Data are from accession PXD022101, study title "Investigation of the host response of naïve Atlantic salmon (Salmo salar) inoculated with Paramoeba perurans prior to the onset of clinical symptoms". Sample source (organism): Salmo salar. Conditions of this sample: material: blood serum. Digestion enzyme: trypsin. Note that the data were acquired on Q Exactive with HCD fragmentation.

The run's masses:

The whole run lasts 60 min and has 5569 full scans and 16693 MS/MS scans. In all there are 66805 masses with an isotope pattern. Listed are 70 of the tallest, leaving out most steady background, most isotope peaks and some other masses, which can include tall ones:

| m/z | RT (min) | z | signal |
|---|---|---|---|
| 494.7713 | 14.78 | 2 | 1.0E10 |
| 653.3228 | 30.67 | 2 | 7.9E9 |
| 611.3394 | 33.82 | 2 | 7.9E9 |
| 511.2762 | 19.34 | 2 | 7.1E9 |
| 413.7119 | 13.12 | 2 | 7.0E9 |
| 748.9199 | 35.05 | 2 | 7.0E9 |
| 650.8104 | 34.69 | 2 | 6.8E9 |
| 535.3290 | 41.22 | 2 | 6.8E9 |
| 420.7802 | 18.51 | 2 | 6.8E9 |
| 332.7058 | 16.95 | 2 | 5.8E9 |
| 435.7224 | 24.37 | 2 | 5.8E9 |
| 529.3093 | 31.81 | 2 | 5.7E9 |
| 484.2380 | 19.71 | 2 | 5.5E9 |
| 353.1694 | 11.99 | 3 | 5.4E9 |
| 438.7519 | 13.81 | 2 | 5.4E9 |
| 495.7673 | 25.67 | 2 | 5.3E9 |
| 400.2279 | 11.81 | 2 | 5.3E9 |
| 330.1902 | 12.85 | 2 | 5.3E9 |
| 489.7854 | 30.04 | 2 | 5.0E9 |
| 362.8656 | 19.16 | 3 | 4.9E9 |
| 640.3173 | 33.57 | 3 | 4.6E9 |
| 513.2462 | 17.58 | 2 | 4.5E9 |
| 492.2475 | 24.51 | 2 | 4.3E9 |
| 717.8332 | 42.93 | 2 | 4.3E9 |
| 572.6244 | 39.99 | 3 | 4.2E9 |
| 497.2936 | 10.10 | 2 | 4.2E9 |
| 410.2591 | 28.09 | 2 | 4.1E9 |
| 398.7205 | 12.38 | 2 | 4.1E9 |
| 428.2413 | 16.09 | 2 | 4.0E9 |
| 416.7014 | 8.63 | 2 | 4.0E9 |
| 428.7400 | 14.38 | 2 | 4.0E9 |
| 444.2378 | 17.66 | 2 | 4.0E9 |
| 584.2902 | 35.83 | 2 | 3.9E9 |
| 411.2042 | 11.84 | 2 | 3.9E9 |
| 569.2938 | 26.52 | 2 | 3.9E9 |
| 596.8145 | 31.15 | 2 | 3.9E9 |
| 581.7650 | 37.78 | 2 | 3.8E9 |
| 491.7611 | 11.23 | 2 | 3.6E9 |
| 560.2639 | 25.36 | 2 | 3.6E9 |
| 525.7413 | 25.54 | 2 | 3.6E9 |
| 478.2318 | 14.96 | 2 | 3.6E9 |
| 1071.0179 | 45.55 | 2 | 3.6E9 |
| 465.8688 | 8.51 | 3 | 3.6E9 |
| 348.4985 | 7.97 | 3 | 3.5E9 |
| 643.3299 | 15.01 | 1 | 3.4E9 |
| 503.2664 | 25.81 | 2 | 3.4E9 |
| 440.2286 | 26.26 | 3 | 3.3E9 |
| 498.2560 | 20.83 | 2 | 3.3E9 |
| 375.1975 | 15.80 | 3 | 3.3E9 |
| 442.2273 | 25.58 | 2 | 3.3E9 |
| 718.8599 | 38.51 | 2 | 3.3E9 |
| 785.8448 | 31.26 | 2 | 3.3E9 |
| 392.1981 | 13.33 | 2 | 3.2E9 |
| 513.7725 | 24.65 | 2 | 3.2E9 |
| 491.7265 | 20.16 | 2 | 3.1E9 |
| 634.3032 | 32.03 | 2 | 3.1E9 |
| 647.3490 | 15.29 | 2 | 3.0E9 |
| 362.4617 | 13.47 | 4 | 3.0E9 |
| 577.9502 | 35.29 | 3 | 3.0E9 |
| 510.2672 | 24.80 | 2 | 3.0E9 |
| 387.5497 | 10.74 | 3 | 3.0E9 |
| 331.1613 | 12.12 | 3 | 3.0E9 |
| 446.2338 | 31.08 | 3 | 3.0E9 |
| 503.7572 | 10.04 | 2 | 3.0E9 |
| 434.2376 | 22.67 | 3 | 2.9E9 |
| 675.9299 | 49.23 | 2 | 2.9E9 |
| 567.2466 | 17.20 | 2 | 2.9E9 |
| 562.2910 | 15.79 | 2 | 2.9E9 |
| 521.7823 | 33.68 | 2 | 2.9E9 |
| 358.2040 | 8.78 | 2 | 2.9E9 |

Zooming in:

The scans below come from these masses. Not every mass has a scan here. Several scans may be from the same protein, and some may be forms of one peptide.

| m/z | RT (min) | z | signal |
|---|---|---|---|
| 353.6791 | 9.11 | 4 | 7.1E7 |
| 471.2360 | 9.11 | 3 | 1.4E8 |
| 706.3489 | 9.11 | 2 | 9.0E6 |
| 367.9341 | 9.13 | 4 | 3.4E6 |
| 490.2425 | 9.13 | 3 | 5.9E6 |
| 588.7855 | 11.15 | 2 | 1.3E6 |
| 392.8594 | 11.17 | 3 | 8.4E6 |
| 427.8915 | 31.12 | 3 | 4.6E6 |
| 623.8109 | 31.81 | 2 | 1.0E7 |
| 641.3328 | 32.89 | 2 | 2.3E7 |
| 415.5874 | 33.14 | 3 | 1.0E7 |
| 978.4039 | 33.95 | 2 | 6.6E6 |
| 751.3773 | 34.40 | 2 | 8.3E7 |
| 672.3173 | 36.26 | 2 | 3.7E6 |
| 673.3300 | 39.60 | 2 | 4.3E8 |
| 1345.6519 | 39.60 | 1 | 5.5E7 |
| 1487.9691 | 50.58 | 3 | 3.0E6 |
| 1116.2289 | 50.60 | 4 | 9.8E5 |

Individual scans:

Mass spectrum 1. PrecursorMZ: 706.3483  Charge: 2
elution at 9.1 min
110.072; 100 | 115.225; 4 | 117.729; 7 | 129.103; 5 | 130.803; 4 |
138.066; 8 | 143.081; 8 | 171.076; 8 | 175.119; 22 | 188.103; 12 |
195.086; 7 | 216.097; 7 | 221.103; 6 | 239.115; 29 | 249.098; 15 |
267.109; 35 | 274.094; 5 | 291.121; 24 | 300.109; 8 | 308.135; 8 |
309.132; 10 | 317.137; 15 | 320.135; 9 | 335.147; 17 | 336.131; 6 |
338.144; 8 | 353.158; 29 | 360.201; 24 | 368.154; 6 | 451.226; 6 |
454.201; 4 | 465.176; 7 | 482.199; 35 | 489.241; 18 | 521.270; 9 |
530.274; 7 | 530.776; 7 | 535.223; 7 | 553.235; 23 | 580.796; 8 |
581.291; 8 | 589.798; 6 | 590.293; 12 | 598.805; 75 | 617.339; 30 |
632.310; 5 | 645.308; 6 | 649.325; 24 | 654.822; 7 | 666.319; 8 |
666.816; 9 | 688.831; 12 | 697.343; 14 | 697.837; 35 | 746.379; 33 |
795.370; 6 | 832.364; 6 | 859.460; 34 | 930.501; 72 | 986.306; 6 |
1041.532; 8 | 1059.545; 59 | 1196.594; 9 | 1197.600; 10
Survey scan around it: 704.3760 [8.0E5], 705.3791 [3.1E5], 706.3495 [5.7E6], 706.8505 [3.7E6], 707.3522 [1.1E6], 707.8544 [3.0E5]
Fragment matches: 175.119 -> y1 +R, 360.201 -> y3 +AN, 489.241 -> y4 +E, 617.339 -> y5 +K, 746.379 -> y6 +E, 859.460 -> y7 +L, 930.501 -> y8 +A, 1059.545 -> y9 +E, 530.274 -> y9^2, 1196.594 -> y10 +H, 598.805 -> y10^2, 649.325 -> y11^2 +T, 216.097 -> b2 +NT, 353.158 -> b3 +H, 482.199 -> b4 +E, 553.235 -> b5 +A, 666.319 -> b6 +L, 795.370 -> b7 +E, 1041.532 -> y9-18, 521.270 -> y9-18^2, 589.798 -> y10-18^2, 590.293 -> y10-17^2, 335.147 -> b3-18, 336.131 -> b3-17, 465.176 -> b4-17, 535.223 -> b5-18, 188.103 -> a2, 454.201 -> a4, 697.343 -> precursor-18^2, 697.837 -> precursor-17^2, 221.103 -> int. TH-18, 239.115 -> int. TH, 249.098 -> int. HE-18, 267.109 -> int. HE, 320.135 -> int. HEA-18, 338.144 -> int. HEA, 368.154 -> int. THE, 451.226 -> int. HEAL, 110.072 -> imm H, 530.776 -> y9^2+i, 1197.600 -> y10+i
Top hit: NTHEALEKEANR (99%)

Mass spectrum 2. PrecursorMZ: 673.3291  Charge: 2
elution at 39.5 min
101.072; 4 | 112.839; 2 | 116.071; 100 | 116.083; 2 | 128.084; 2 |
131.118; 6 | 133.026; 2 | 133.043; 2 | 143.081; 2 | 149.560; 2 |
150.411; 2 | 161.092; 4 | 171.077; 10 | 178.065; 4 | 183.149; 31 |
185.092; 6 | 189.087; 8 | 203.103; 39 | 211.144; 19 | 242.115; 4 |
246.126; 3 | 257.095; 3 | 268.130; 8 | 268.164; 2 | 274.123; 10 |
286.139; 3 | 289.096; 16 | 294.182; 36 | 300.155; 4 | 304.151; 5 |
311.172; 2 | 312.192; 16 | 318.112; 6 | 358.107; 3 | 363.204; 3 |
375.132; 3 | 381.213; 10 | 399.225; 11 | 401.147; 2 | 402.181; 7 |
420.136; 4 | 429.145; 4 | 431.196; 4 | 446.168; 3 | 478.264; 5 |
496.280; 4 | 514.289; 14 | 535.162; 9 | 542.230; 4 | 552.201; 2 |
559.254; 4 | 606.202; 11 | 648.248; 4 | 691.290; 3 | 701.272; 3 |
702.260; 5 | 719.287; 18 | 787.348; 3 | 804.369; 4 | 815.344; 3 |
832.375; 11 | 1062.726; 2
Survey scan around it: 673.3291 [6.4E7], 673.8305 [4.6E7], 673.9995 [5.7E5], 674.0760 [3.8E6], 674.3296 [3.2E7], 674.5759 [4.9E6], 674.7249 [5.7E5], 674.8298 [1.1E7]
Fragment matches: 116.071 -> y1 +P, 203.103 -> y2 +S, 304.151 -> y3 +T, 514.289 -> y5 +PI, 274.123 -> b2 +IC[+57.0215], 402.181 -> b3 +Q, 648.248 -> b5 +MD, 719.287 -> b6 +A, 832.375 -> b7 +I, 185.092 -> y2-18, 286.139 -> y3-18, 399.225 -> y4-18, 496.280 -> y5-18, 701.272 -> b6-18, 702.260 -> b6-17, 815.344 -> b7-17, 246.126 -> a2, 691.290 -> a6, 161.092 -> int. TS-28, 171.077 -> int. TS-18, 183.149 -> int. IP-28, 189.087 -> int. TS, 211.144 -> int. IP, 289.096 -> int. C[+57.0215]Q, 294.182 -> int. PIT-18, 300.155 -> int. DAI, 312.192 -> int. PIT, 318.112 -> int. MDA, 375.132 -> int. QMD, 420.136 -> int. C[+57.0215]QM, 431.196 -> int. MDAI, 446.168 -> int. QMDA, 535.162 -> int. C[+57.0215]QMD, 101.072 -> imm Q, 133.043 -> imm C(cam)
Top hit: IC[+57.0215]QMDAIPITSP (99%)

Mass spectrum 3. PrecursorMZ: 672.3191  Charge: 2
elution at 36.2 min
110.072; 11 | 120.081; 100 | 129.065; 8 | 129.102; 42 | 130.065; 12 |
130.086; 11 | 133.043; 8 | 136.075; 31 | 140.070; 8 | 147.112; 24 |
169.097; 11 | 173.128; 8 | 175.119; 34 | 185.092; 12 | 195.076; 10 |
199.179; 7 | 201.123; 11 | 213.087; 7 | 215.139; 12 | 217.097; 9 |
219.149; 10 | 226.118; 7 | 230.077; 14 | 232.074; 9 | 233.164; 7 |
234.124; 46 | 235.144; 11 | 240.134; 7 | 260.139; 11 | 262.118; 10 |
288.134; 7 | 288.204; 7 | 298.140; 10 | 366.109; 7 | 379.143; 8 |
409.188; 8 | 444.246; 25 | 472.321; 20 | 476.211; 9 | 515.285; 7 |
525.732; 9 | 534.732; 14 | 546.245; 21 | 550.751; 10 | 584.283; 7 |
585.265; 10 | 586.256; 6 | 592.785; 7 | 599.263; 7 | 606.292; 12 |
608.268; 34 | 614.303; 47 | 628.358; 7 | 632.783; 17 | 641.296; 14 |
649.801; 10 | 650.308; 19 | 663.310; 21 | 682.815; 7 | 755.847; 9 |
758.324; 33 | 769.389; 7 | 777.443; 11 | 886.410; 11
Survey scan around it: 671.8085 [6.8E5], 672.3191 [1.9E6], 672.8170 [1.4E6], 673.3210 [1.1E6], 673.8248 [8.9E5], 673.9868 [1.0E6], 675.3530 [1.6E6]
Fragment matches: no assignments
Top hit: none found

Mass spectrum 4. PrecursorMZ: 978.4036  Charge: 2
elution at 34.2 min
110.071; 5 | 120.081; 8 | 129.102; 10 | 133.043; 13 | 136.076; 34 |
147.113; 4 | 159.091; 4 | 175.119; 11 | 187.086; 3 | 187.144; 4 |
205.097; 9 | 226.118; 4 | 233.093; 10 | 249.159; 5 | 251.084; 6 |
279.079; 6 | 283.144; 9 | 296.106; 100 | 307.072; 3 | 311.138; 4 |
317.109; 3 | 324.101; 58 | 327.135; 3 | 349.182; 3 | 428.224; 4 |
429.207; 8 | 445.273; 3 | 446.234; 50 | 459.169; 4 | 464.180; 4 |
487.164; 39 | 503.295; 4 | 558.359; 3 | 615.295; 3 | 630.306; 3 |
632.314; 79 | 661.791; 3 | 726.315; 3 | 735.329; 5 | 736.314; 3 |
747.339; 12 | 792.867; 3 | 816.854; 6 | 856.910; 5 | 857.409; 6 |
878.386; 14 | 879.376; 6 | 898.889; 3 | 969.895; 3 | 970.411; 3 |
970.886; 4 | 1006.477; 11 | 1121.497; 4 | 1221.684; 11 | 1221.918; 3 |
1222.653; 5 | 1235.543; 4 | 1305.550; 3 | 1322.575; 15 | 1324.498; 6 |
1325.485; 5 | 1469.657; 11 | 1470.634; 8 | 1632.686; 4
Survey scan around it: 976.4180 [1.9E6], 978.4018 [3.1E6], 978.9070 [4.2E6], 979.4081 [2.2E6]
Fragment matches: 175.119 -> y1 +R, 349.182 -> y3 +SS, 446.234 -> y4 +P, 632.314 -> y5 +W, 747.339 -> y6 +D, 878.386 -> y7 +M, 1006.477 -> y8 +K, 1121.497 -> y9 +D, 1235.543 -> y10 +N, 1322.575 -> y11 +S, 661.791 -> y11^2, 1469.657 -> y12 +F, 735.329 -> y12^2, 1632.686 -> y13 +Y, 816.854 -> y13^2, 324.101 -> b2 +C[+57.0215]Y, 487.164 -> b3 +Y, 1324.498 -> b10, 428.224 -> y4-18, 429.207 -> y4-17, 615.295 -> y5-17, 1305.550 -> y11-17, 726.315 -> y12-18^2, 133.043 -> a1, 296.106 -> a2, 459.169 -> a3, 969.895 -> precursor-17^2, 283.144 -> int. YF-28, 311.138 -> int. YF, 317.109 -> int. SND, 327.135 -> int. YY, 464.180 -> int. FSND, 120.081 -> imm F, 136.076 -> imm Y, 159.091 -> imm W
Top hit: C[+57.0215]YYFSNDKMDWPSSR (99%)

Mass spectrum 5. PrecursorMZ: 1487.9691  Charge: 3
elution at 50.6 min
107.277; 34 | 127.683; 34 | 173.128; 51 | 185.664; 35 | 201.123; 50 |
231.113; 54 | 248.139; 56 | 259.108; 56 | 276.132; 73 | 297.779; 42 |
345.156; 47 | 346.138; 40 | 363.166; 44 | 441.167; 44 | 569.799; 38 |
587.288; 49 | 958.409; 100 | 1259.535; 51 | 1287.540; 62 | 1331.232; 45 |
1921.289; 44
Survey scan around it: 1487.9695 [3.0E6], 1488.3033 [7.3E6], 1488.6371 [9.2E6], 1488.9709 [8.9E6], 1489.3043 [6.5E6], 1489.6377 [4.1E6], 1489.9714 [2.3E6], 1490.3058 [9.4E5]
Fragment matches: 958.409 -> y7, 1259.535 -> y10 +SDV, 1287.540 -> y21^2, 276.132 -> b2 +QF, 363.166 -> b3 +S, 259.108 -> b2-17, 345.156 -> b3-18, 346.138 -> b3-17, 587.288 -> b5-18, 248.139 -> a2, 173.128 -> int. SL-28, 201.123 -> int. SL
Top hit: QFSLEPDNNISGGVEGEDC[+57.0215]VVMESNTHAWSDVPC[+57.0215]DFTYR (60%)

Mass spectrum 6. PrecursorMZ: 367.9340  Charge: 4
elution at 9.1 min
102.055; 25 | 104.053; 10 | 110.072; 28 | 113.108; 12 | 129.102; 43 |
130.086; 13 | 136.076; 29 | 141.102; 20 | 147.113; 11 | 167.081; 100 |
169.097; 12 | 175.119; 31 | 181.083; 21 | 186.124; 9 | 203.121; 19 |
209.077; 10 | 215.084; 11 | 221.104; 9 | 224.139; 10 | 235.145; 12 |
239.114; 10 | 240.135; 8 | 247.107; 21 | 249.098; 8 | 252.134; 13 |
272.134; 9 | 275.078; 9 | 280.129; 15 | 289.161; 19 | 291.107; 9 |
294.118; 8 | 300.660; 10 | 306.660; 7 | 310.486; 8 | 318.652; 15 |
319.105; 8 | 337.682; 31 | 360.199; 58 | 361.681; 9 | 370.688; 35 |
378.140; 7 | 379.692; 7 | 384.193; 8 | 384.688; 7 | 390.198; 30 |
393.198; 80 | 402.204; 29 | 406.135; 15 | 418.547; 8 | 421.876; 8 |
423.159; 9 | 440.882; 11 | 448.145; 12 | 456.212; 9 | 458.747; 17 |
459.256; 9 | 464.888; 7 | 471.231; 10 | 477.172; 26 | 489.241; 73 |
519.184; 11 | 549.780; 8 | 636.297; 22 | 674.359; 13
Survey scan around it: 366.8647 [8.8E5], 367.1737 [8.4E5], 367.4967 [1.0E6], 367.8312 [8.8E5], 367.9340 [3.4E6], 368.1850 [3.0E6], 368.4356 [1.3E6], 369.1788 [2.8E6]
Relative to scan 1, the neutral mass is about 57.02 Da heavier. Recurring here: that scan's y1, y3 and y4. Moved by the same mass: scan 1's y5 to 674.359.
Fragment matches: 175.119 -> y1 +R, 289.161 -> y2 +N, 360.199 -> y3 +A, 489.241 -> y4 +E, 674.359 -> y5 +K[+57.0215], 337.682 -> y5^2, 402.204 -> y6^2 +E, 458.747 -> y7^2 +L, 418.547 -> y10^3 +HEA, 272.134 -> y2-17, 471.231 -> y4-18, 393.198 -> y6-18^2, 549.780 -> y9-18^2, 102.055 -> imm E, 110.072 -> imm H
Top hit: NTHEALEK[+57.0215]EANR (90%)

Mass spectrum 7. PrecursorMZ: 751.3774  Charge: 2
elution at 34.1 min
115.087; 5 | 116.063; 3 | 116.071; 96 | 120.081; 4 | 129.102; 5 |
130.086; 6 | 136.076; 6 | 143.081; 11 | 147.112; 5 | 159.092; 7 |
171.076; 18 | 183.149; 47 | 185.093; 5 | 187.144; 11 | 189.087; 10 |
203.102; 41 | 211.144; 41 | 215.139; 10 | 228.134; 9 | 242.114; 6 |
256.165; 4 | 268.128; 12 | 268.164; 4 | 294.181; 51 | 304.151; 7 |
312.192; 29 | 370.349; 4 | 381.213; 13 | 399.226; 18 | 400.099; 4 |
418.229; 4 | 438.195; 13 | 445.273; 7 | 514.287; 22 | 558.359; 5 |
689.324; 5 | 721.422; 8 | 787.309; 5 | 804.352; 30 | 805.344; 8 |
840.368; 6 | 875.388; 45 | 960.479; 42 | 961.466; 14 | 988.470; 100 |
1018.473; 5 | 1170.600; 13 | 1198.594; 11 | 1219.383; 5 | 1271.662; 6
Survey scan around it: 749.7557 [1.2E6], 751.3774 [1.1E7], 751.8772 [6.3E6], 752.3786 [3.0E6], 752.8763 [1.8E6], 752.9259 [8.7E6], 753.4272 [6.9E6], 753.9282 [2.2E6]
Relative to scan 2, this peptide measures about 156.10 Da heavier. Shared peaks include that scan's y1, y2, y3 and y5. Moved by the same mass: scan 2's b5 to 804.352 (b6 here), b6 to 875.388 (b7 here), b7 to 988.470 (b8 here).
Fragment matches: 116.071 -> y1 +P, 203.102 -> y2 +S, 304.151 -> y3 +T, 514.287 -> y5 +PI, 689.324 -> b5, 804.352 -> b6 +D, 875.388 -> b7 +A, 438.195 -> b7^2, 988.470 -> b8 +I, 1198.594 -> b10 +PI, 185.093 -> y2-18, 399.226 -> y4-18, 960.479 -> a8, 171.076 -> int. TS-18, 183.149 -> int. IP-28, 187.144 -> int. IT-28, 189.087 -> int. TS, 211.144 -> int. IP, 215.139 -> int. IT, 294.181 -> int. PIT-18, 312.192 -> int. PIT
Top hit: RIC[+57.0215]QMDAIPITSP (99%)

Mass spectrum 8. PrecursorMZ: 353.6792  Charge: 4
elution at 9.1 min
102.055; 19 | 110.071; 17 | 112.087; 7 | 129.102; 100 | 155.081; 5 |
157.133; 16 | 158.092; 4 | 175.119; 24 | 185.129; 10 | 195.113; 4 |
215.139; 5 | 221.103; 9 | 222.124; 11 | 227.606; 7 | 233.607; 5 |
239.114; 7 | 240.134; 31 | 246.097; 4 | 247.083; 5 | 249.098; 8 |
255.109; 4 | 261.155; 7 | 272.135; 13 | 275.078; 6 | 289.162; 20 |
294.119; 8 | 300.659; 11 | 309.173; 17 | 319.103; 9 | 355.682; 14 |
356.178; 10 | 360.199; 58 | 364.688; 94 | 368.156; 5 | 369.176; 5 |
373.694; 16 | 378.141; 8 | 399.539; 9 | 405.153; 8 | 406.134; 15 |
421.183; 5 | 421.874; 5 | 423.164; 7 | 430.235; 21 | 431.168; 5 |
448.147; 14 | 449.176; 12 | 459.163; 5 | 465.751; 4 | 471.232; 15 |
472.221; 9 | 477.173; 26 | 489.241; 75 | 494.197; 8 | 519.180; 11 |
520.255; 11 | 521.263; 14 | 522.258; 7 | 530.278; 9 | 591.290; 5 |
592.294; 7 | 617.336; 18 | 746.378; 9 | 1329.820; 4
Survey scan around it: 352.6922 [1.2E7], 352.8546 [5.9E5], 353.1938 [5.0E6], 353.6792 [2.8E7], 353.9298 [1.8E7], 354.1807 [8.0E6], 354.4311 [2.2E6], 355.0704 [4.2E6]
The same neutral mass as scan 1, at another charge and at about the same time. Recurring here: scan 1's y1, y3, y4, y5, y6 and y9^2.
Fragment matches: 175.119 -> y1 +R, 289.162 -> y2 +N, 360.199 -> y3 +A, 489.241 -> y4 +E, 617.336 -> y5 +K, 309.173 -> y5^2, 746.378 -> y6 +E, 373.694 -> y6^2, 430.235 -> y7^2 +L, 465.751 -> y8^2 +A, 530.278 -> y9^2 +E, 399.539 -> y10^3 +H, 158.092 -> y1-17, 272.135 -> y2-17, 471.232 -> y4-18, 300.659 -> y5-17^2, 364.688 -> y6-18^2, 157.133 -> int. AL-28, 185.129 -> int. AL, 221.103 -> int. TH-18, 239.114 -> int. TH, 368.156 -> int. THE, 102.055 -> imm E, 110.071 -> imm H, 112.087 -> imm R-17
Top hit: NTHEALEKEANR (99%)

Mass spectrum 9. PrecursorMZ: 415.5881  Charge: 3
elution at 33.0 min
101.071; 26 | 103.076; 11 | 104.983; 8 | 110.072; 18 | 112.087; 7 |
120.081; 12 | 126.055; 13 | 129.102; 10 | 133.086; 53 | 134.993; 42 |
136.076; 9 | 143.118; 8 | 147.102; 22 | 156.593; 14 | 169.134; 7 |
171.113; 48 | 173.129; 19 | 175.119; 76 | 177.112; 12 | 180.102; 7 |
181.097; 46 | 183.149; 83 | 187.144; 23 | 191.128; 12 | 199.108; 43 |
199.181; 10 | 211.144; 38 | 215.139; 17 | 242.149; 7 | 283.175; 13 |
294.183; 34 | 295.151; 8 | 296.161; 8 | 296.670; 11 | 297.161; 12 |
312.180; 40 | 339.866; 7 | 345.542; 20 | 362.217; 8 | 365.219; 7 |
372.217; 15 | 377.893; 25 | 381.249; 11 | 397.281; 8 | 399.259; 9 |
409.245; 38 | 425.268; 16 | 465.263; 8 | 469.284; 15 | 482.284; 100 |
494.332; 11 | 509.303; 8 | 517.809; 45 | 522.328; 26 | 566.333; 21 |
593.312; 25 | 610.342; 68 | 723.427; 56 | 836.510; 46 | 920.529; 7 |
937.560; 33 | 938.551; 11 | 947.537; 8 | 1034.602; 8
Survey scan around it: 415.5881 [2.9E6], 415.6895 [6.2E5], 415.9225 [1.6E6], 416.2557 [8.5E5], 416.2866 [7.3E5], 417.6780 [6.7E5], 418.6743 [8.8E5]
Fragment matches: 175.119 -> y1 +R, 312.180 -> y2 +H, 156.593 -> y2^2, 482.284 -> y4 +GL, 610.342 -> y5 +Q, 723.427 -> y6 +L, 362.217 -> y6^2, 836.510 -> y7 +L, 937.560 -> y8 +T, 469.284 -> y8^2, 1034.602 -> y9 +P, 517.809 -> y9^2, 345.542 -> y9^3, 566.333 -> y10^2 +P, 377.893 -> y10^3, 211.144 -> b2 +LP, 409.245 -> b4 +PT, 522.328 -> b5 +L, 295.151 -> y2-17, 593.312 -> y5-17, 297.161 -> y5-17^2, 920.529 -> y8-17, 183.149 -> a2, 381.249 -> a4, 494.332 -> a5, 143.118 -> int. GL-28, 171.113 -> int. GL, 181.097 -> int. PT-18, 187.144 -> int. TL-28, 199.108 -> int. PT, 215.139 -> int. TL, 242.149 -> int. LQ, 296.161 -> int. PPT, 101.071 -> imm Q, 110.072 -> imm H, 112.087 -> imm R-17
Top hit: LPPTLLQGLHR (99%)

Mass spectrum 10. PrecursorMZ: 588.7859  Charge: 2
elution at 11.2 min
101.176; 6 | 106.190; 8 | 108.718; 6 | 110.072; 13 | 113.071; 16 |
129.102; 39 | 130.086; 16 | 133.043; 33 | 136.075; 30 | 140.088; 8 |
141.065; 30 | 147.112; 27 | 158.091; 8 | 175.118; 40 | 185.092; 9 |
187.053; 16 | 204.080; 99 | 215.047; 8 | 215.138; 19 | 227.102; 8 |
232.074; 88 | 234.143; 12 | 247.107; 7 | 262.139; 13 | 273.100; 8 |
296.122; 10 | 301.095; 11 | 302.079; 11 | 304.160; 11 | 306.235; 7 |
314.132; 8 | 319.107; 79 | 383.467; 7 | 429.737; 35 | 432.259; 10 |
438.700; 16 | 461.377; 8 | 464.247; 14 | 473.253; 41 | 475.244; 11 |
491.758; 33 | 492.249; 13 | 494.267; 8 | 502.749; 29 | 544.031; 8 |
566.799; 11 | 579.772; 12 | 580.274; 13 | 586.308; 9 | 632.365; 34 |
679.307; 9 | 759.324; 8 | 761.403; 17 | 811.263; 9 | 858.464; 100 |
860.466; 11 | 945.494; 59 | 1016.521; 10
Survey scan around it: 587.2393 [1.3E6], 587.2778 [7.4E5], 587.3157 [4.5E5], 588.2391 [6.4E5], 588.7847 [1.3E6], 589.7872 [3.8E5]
Fragment matches: 175.118 -> y1 +R, 304.160 -> y2 +E, 432.259 -> y3 +K, 632.365 -> y5 +SL, 761.403 -> y6 +E, 858.464 -> y7 +P, 429.737 -> y7^2, 945.494 -> y8 +S, 473.253 -> y8^2, 1016.521 -> y9 +A, 232.074 -> b2 +C[+57.0215]A, 319.107 -> b3 +S, 158.091 -> y1-17, 464.247 -> y8-18^2, 301.095 -> b3-18, 133.043 -> a1, 204.080 -> a2, 579.772 -> precursor-18^2, 580.274 -> precursor-17^2, 185.092 -> int. SP, 227.102 -> int. PE, 296.122 -> int. SPE-18, 314.132 -> int. SPE
Top hit: C[+57.0215]ASPESLKER (99%)

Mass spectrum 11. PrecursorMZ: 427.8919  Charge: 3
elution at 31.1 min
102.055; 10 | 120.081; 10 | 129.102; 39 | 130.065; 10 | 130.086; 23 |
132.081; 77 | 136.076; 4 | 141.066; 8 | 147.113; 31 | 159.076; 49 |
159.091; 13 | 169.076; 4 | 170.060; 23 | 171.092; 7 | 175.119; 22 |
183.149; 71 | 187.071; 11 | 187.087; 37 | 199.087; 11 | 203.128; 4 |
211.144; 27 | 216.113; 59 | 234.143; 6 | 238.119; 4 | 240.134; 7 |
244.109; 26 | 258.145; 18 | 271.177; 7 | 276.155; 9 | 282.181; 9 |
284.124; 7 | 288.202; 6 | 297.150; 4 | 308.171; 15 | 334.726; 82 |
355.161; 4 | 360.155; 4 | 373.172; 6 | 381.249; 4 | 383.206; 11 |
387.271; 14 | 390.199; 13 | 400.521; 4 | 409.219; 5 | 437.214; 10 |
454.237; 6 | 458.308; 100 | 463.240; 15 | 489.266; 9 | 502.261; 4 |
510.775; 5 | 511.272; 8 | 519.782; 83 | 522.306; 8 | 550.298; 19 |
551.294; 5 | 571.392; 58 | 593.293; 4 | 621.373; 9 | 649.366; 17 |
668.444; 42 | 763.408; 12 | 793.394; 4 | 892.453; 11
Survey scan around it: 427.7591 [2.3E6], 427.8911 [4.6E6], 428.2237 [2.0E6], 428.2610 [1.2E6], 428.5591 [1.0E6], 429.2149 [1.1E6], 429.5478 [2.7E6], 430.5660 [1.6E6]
Fragment matches: 147.113 -> y1 +K, 276.155 -> y2 +E, 390.199 -> y3 +N, 489.266 -> y4 +V, 463.240 -> y7^2 +H[+57.0215]EL, 519.782 -> y8^2 +L, 244.109 -> b2 +GW, 793.394 -> b6, 129.102 -> y1-18, 130.086 -> y1-17, 258.145 -> y2-18, 373.172 -> y3-17, 187.087 -> y3-17^2, 454.237 -> y7-18^2, 510.775 -> y8-18^2, 511.272 -> y8-17^2, 216.113 -> a2, 437.214 -> int. LH[+57.0215]E, 550.298 -> int. LH[+57.0215]EL, 102.055 -> imm E, 159.091 -> imm W
Top hit: GWLH[+57.0215]ELVNEK (65%); GWLHE[+57.0215]LVNEK (10%)

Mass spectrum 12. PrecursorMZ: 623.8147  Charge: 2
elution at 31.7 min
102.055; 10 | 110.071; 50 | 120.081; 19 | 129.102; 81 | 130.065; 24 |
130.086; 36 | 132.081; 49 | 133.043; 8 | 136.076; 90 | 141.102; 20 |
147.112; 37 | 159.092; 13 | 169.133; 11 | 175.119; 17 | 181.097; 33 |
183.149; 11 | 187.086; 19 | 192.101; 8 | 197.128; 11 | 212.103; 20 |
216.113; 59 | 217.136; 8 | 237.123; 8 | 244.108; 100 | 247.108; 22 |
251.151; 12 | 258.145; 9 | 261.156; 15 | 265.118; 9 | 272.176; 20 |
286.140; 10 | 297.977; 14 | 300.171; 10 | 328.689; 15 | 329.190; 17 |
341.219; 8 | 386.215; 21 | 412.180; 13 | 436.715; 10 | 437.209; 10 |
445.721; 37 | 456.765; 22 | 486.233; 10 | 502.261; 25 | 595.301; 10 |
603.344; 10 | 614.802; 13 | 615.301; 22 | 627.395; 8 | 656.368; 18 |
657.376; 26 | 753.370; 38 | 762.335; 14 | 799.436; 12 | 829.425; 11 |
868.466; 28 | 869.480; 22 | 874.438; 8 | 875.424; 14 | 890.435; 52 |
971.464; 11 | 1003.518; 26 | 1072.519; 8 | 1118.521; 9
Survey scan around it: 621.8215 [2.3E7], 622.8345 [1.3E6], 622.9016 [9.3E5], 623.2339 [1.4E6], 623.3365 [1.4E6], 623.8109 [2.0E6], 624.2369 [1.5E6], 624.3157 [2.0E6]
Fragment matches: no assignments
Top hit: unidentified

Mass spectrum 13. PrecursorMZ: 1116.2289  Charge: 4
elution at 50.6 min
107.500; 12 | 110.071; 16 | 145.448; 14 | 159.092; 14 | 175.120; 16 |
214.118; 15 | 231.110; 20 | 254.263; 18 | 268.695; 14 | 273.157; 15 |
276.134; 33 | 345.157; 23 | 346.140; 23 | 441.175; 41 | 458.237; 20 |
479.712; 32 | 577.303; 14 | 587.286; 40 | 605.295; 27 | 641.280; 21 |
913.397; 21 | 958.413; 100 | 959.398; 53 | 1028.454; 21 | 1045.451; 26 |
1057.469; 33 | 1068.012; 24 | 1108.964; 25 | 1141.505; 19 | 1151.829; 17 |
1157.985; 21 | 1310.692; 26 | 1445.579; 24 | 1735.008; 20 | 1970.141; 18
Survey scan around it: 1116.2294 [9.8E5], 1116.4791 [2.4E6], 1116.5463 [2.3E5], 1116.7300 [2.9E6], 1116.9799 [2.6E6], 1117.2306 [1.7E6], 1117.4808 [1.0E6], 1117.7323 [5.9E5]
Fragment matches: 175.120 -> y1 +R, 958.413 -> y7, 479.712 -> y7^2, 1057.469 -> y8 +V, 1157.985 -> y19^2, 276.134 -> b2 +QF, 605.295 -> b5 +SLE, 1045.451 -> b9, 345.157 -> b3-18, 346.140 -> b3-17, 458.237 -> b4-18, 587.286 -> b5-18, 913.397 -> b8-18, 1141.505 -> b10-17, 577.303 -> a5, 214.118 -> int. GGV, 441.175 -> int. PDNN, 110.071 -> imm H, 159.092 -> imm W
Top hit: QFSLEPDNNISGGVEGEDC[+57.0215]VVMESNTHAWSDVPC[+57.0215]DFTYR (60%)

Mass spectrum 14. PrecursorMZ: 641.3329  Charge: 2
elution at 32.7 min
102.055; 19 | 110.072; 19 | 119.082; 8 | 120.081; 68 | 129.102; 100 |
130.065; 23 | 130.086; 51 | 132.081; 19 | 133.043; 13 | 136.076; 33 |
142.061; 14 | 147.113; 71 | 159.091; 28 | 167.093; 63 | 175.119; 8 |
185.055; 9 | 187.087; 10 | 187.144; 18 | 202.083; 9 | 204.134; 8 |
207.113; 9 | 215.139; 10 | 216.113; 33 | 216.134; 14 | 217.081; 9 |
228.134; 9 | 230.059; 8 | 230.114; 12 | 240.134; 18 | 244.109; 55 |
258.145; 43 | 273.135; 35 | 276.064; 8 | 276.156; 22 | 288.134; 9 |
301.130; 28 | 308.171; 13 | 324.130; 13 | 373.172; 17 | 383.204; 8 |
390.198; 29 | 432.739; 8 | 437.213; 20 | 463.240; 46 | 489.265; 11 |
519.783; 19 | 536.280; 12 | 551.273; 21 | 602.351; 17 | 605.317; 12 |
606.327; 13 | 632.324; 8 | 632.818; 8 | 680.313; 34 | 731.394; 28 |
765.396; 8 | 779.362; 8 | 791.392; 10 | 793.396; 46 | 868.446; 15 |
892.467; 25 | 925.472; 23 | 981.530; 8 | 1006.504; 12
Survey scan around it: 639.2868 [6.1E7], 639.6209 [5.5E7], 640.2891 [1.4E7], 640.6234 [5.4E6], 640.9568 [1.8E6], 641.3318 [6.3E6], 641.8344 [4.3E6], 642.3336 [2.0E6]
Fragment matches: 147.113 -> y1 +K, 276.156 -> y2 +E, 390.198 -> y3 +N, 489.265 -> y4 +V, 602.351 -> y5 +L, 731.394 -> y6 +E, 925.472 -> y7 +H[+57.0215], 463.240 -> y7^2, 519.783 -> y8^2 +L, 244.109 -> b2 +GW, 551.273 -> b4 +LH[+57.0215], 680.313 -> b5 +E, 793.396 -> b6 +L, 892.467 -> b7 +V, 1006.504 -> b8 +N, 129.102 -> y1-18, 130.086 -> y1-17, 258.145 -> y2-18, 373.172 -> y3-17, 216.113 -> a2, 632.324 -> precursor-18^2, 632.818 -> precursor-17^2, 308.171 -> int. LH[+57.0215], 324.130 -> int. H[+57.0215]E, 437.213 -> int. LH[+57.0215]E, 536.280 -> int. H[+57.0215]ELV, 102.055 -> imm E, 110.072 -> imm H, 159.091 -> imm W
Top hit: GWLH[+57.0215]ELVNEK (75%)

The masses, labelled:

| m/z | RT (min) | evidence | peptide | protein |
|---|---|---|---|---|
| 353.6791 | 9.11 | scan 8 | NTHEALEKEANR | C type lectin receptor B isoform X1 (A0ABM3ERE1) |
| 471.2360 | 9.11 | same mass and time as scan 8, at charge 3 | NTHEALEKEANR | C type lectin receptor B isoform X1 (A0ABM3ERE1) |
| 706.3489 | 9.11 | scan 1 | NTHEALEKEANR | C type lectin receptor B isoform X1 (A0ABM3ERE1) |
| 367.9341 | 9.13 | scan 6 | NTHEALEK[+57.0215]EANR | C type lectin receptor B isoform X1 (A0ABM3ERE1) |
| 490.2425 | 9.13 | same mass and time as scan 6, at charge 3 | NTHEALEK[+57.0215]EANR | C type lectin receptor B isoform X1 (A0ABM3ERE1) |
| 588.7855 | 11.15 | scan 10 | C[+57.0215]ASPESLKER | Leucine-rich alpha-2-glycoprotein isoform X1 (A0A1S3M888) |
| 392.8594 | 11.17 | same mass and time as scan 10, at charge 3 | C[+57.0215]ASPESLKER | Leucine-rich alpha-2-glycoprotein isoform X1 (A0A1S3M888) |
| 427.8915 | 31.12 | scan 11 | GWLH[+57.0215]ELVNEK (uncertain) | C type lectin receptor B isoform X1 (A0ABM3ERE1), if the peptide is right |
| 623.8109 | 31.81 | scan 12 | unknown | - |
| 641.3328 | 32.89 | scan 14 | GWLH[+57.0215]ELVNEK (uncertain) | C type lectin receptor B isoform X1 (A0ABM3ERE1), if the peptide is right |
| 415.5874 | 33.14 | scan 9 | LPPTLLQGLHR | Leucine-rich alpha-2-glycoprotein isoform X1 (A0A1S3M888) |
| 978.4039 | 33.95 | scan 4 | C[+57.0215]YYFSNDKMDWPSSR | C type lectin receptor B isoform X1 (A0ABM3ERE1) |
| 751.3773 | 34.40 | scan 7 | RIC[+57.0215]QMDAIPITSP | C type lectin receptor B isoform X1 (A0ABM3ERE1) |
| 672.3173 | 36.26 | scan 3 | unknown | - |
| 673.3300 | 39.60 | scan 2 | IC[+57.0215]QMDAIPITSP | C type lectin receptor B isoform X1 (A0ABM3ERE1) |
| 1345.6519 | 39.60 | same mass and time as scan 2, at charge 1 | IC[+57.0215]QMDAIPITSP | C type lectin receptor B isoform X1 (A0ABM3ERE1) |
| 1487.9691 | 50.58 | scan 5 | QFSLEPDNNISGGVEGEDC[+57.0215]VVMESNTHAWSDVPC[+57.0215]DFTYR (uncertain) | C type lectin receptor B isoform X1 (A0ABM3ERE1), if the peptide is right |
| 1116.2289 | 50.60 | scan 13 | QFSLEPDNNISGGVEGEDC[+57.0215]VVMESNTHAWSDVPC[+57.0215]DFTYR (uncertain) | C type lectin receptor B isoform X1 (A0ABM3ERE1), if the peptide is right |

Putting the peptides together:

- Scans 1, 2, 4, 6, 7 and 8: 4 peptides of C type lectin receptor B isoform X1 (LOC100136447, A0ABM3ERE1). These scans cover residues 126-140, 157-168 and 243-255 of its 255 residues. Scans 5, 11, 13 and 14 may belong here too.
- Scans 9 and 10: 2 peptides of Leucine-rich alpha-2-glycoprotein isoform X1 (LOC106571173, A0A1S3M888). These scans cover residues 282-292 and 360-369 of its 381 residues.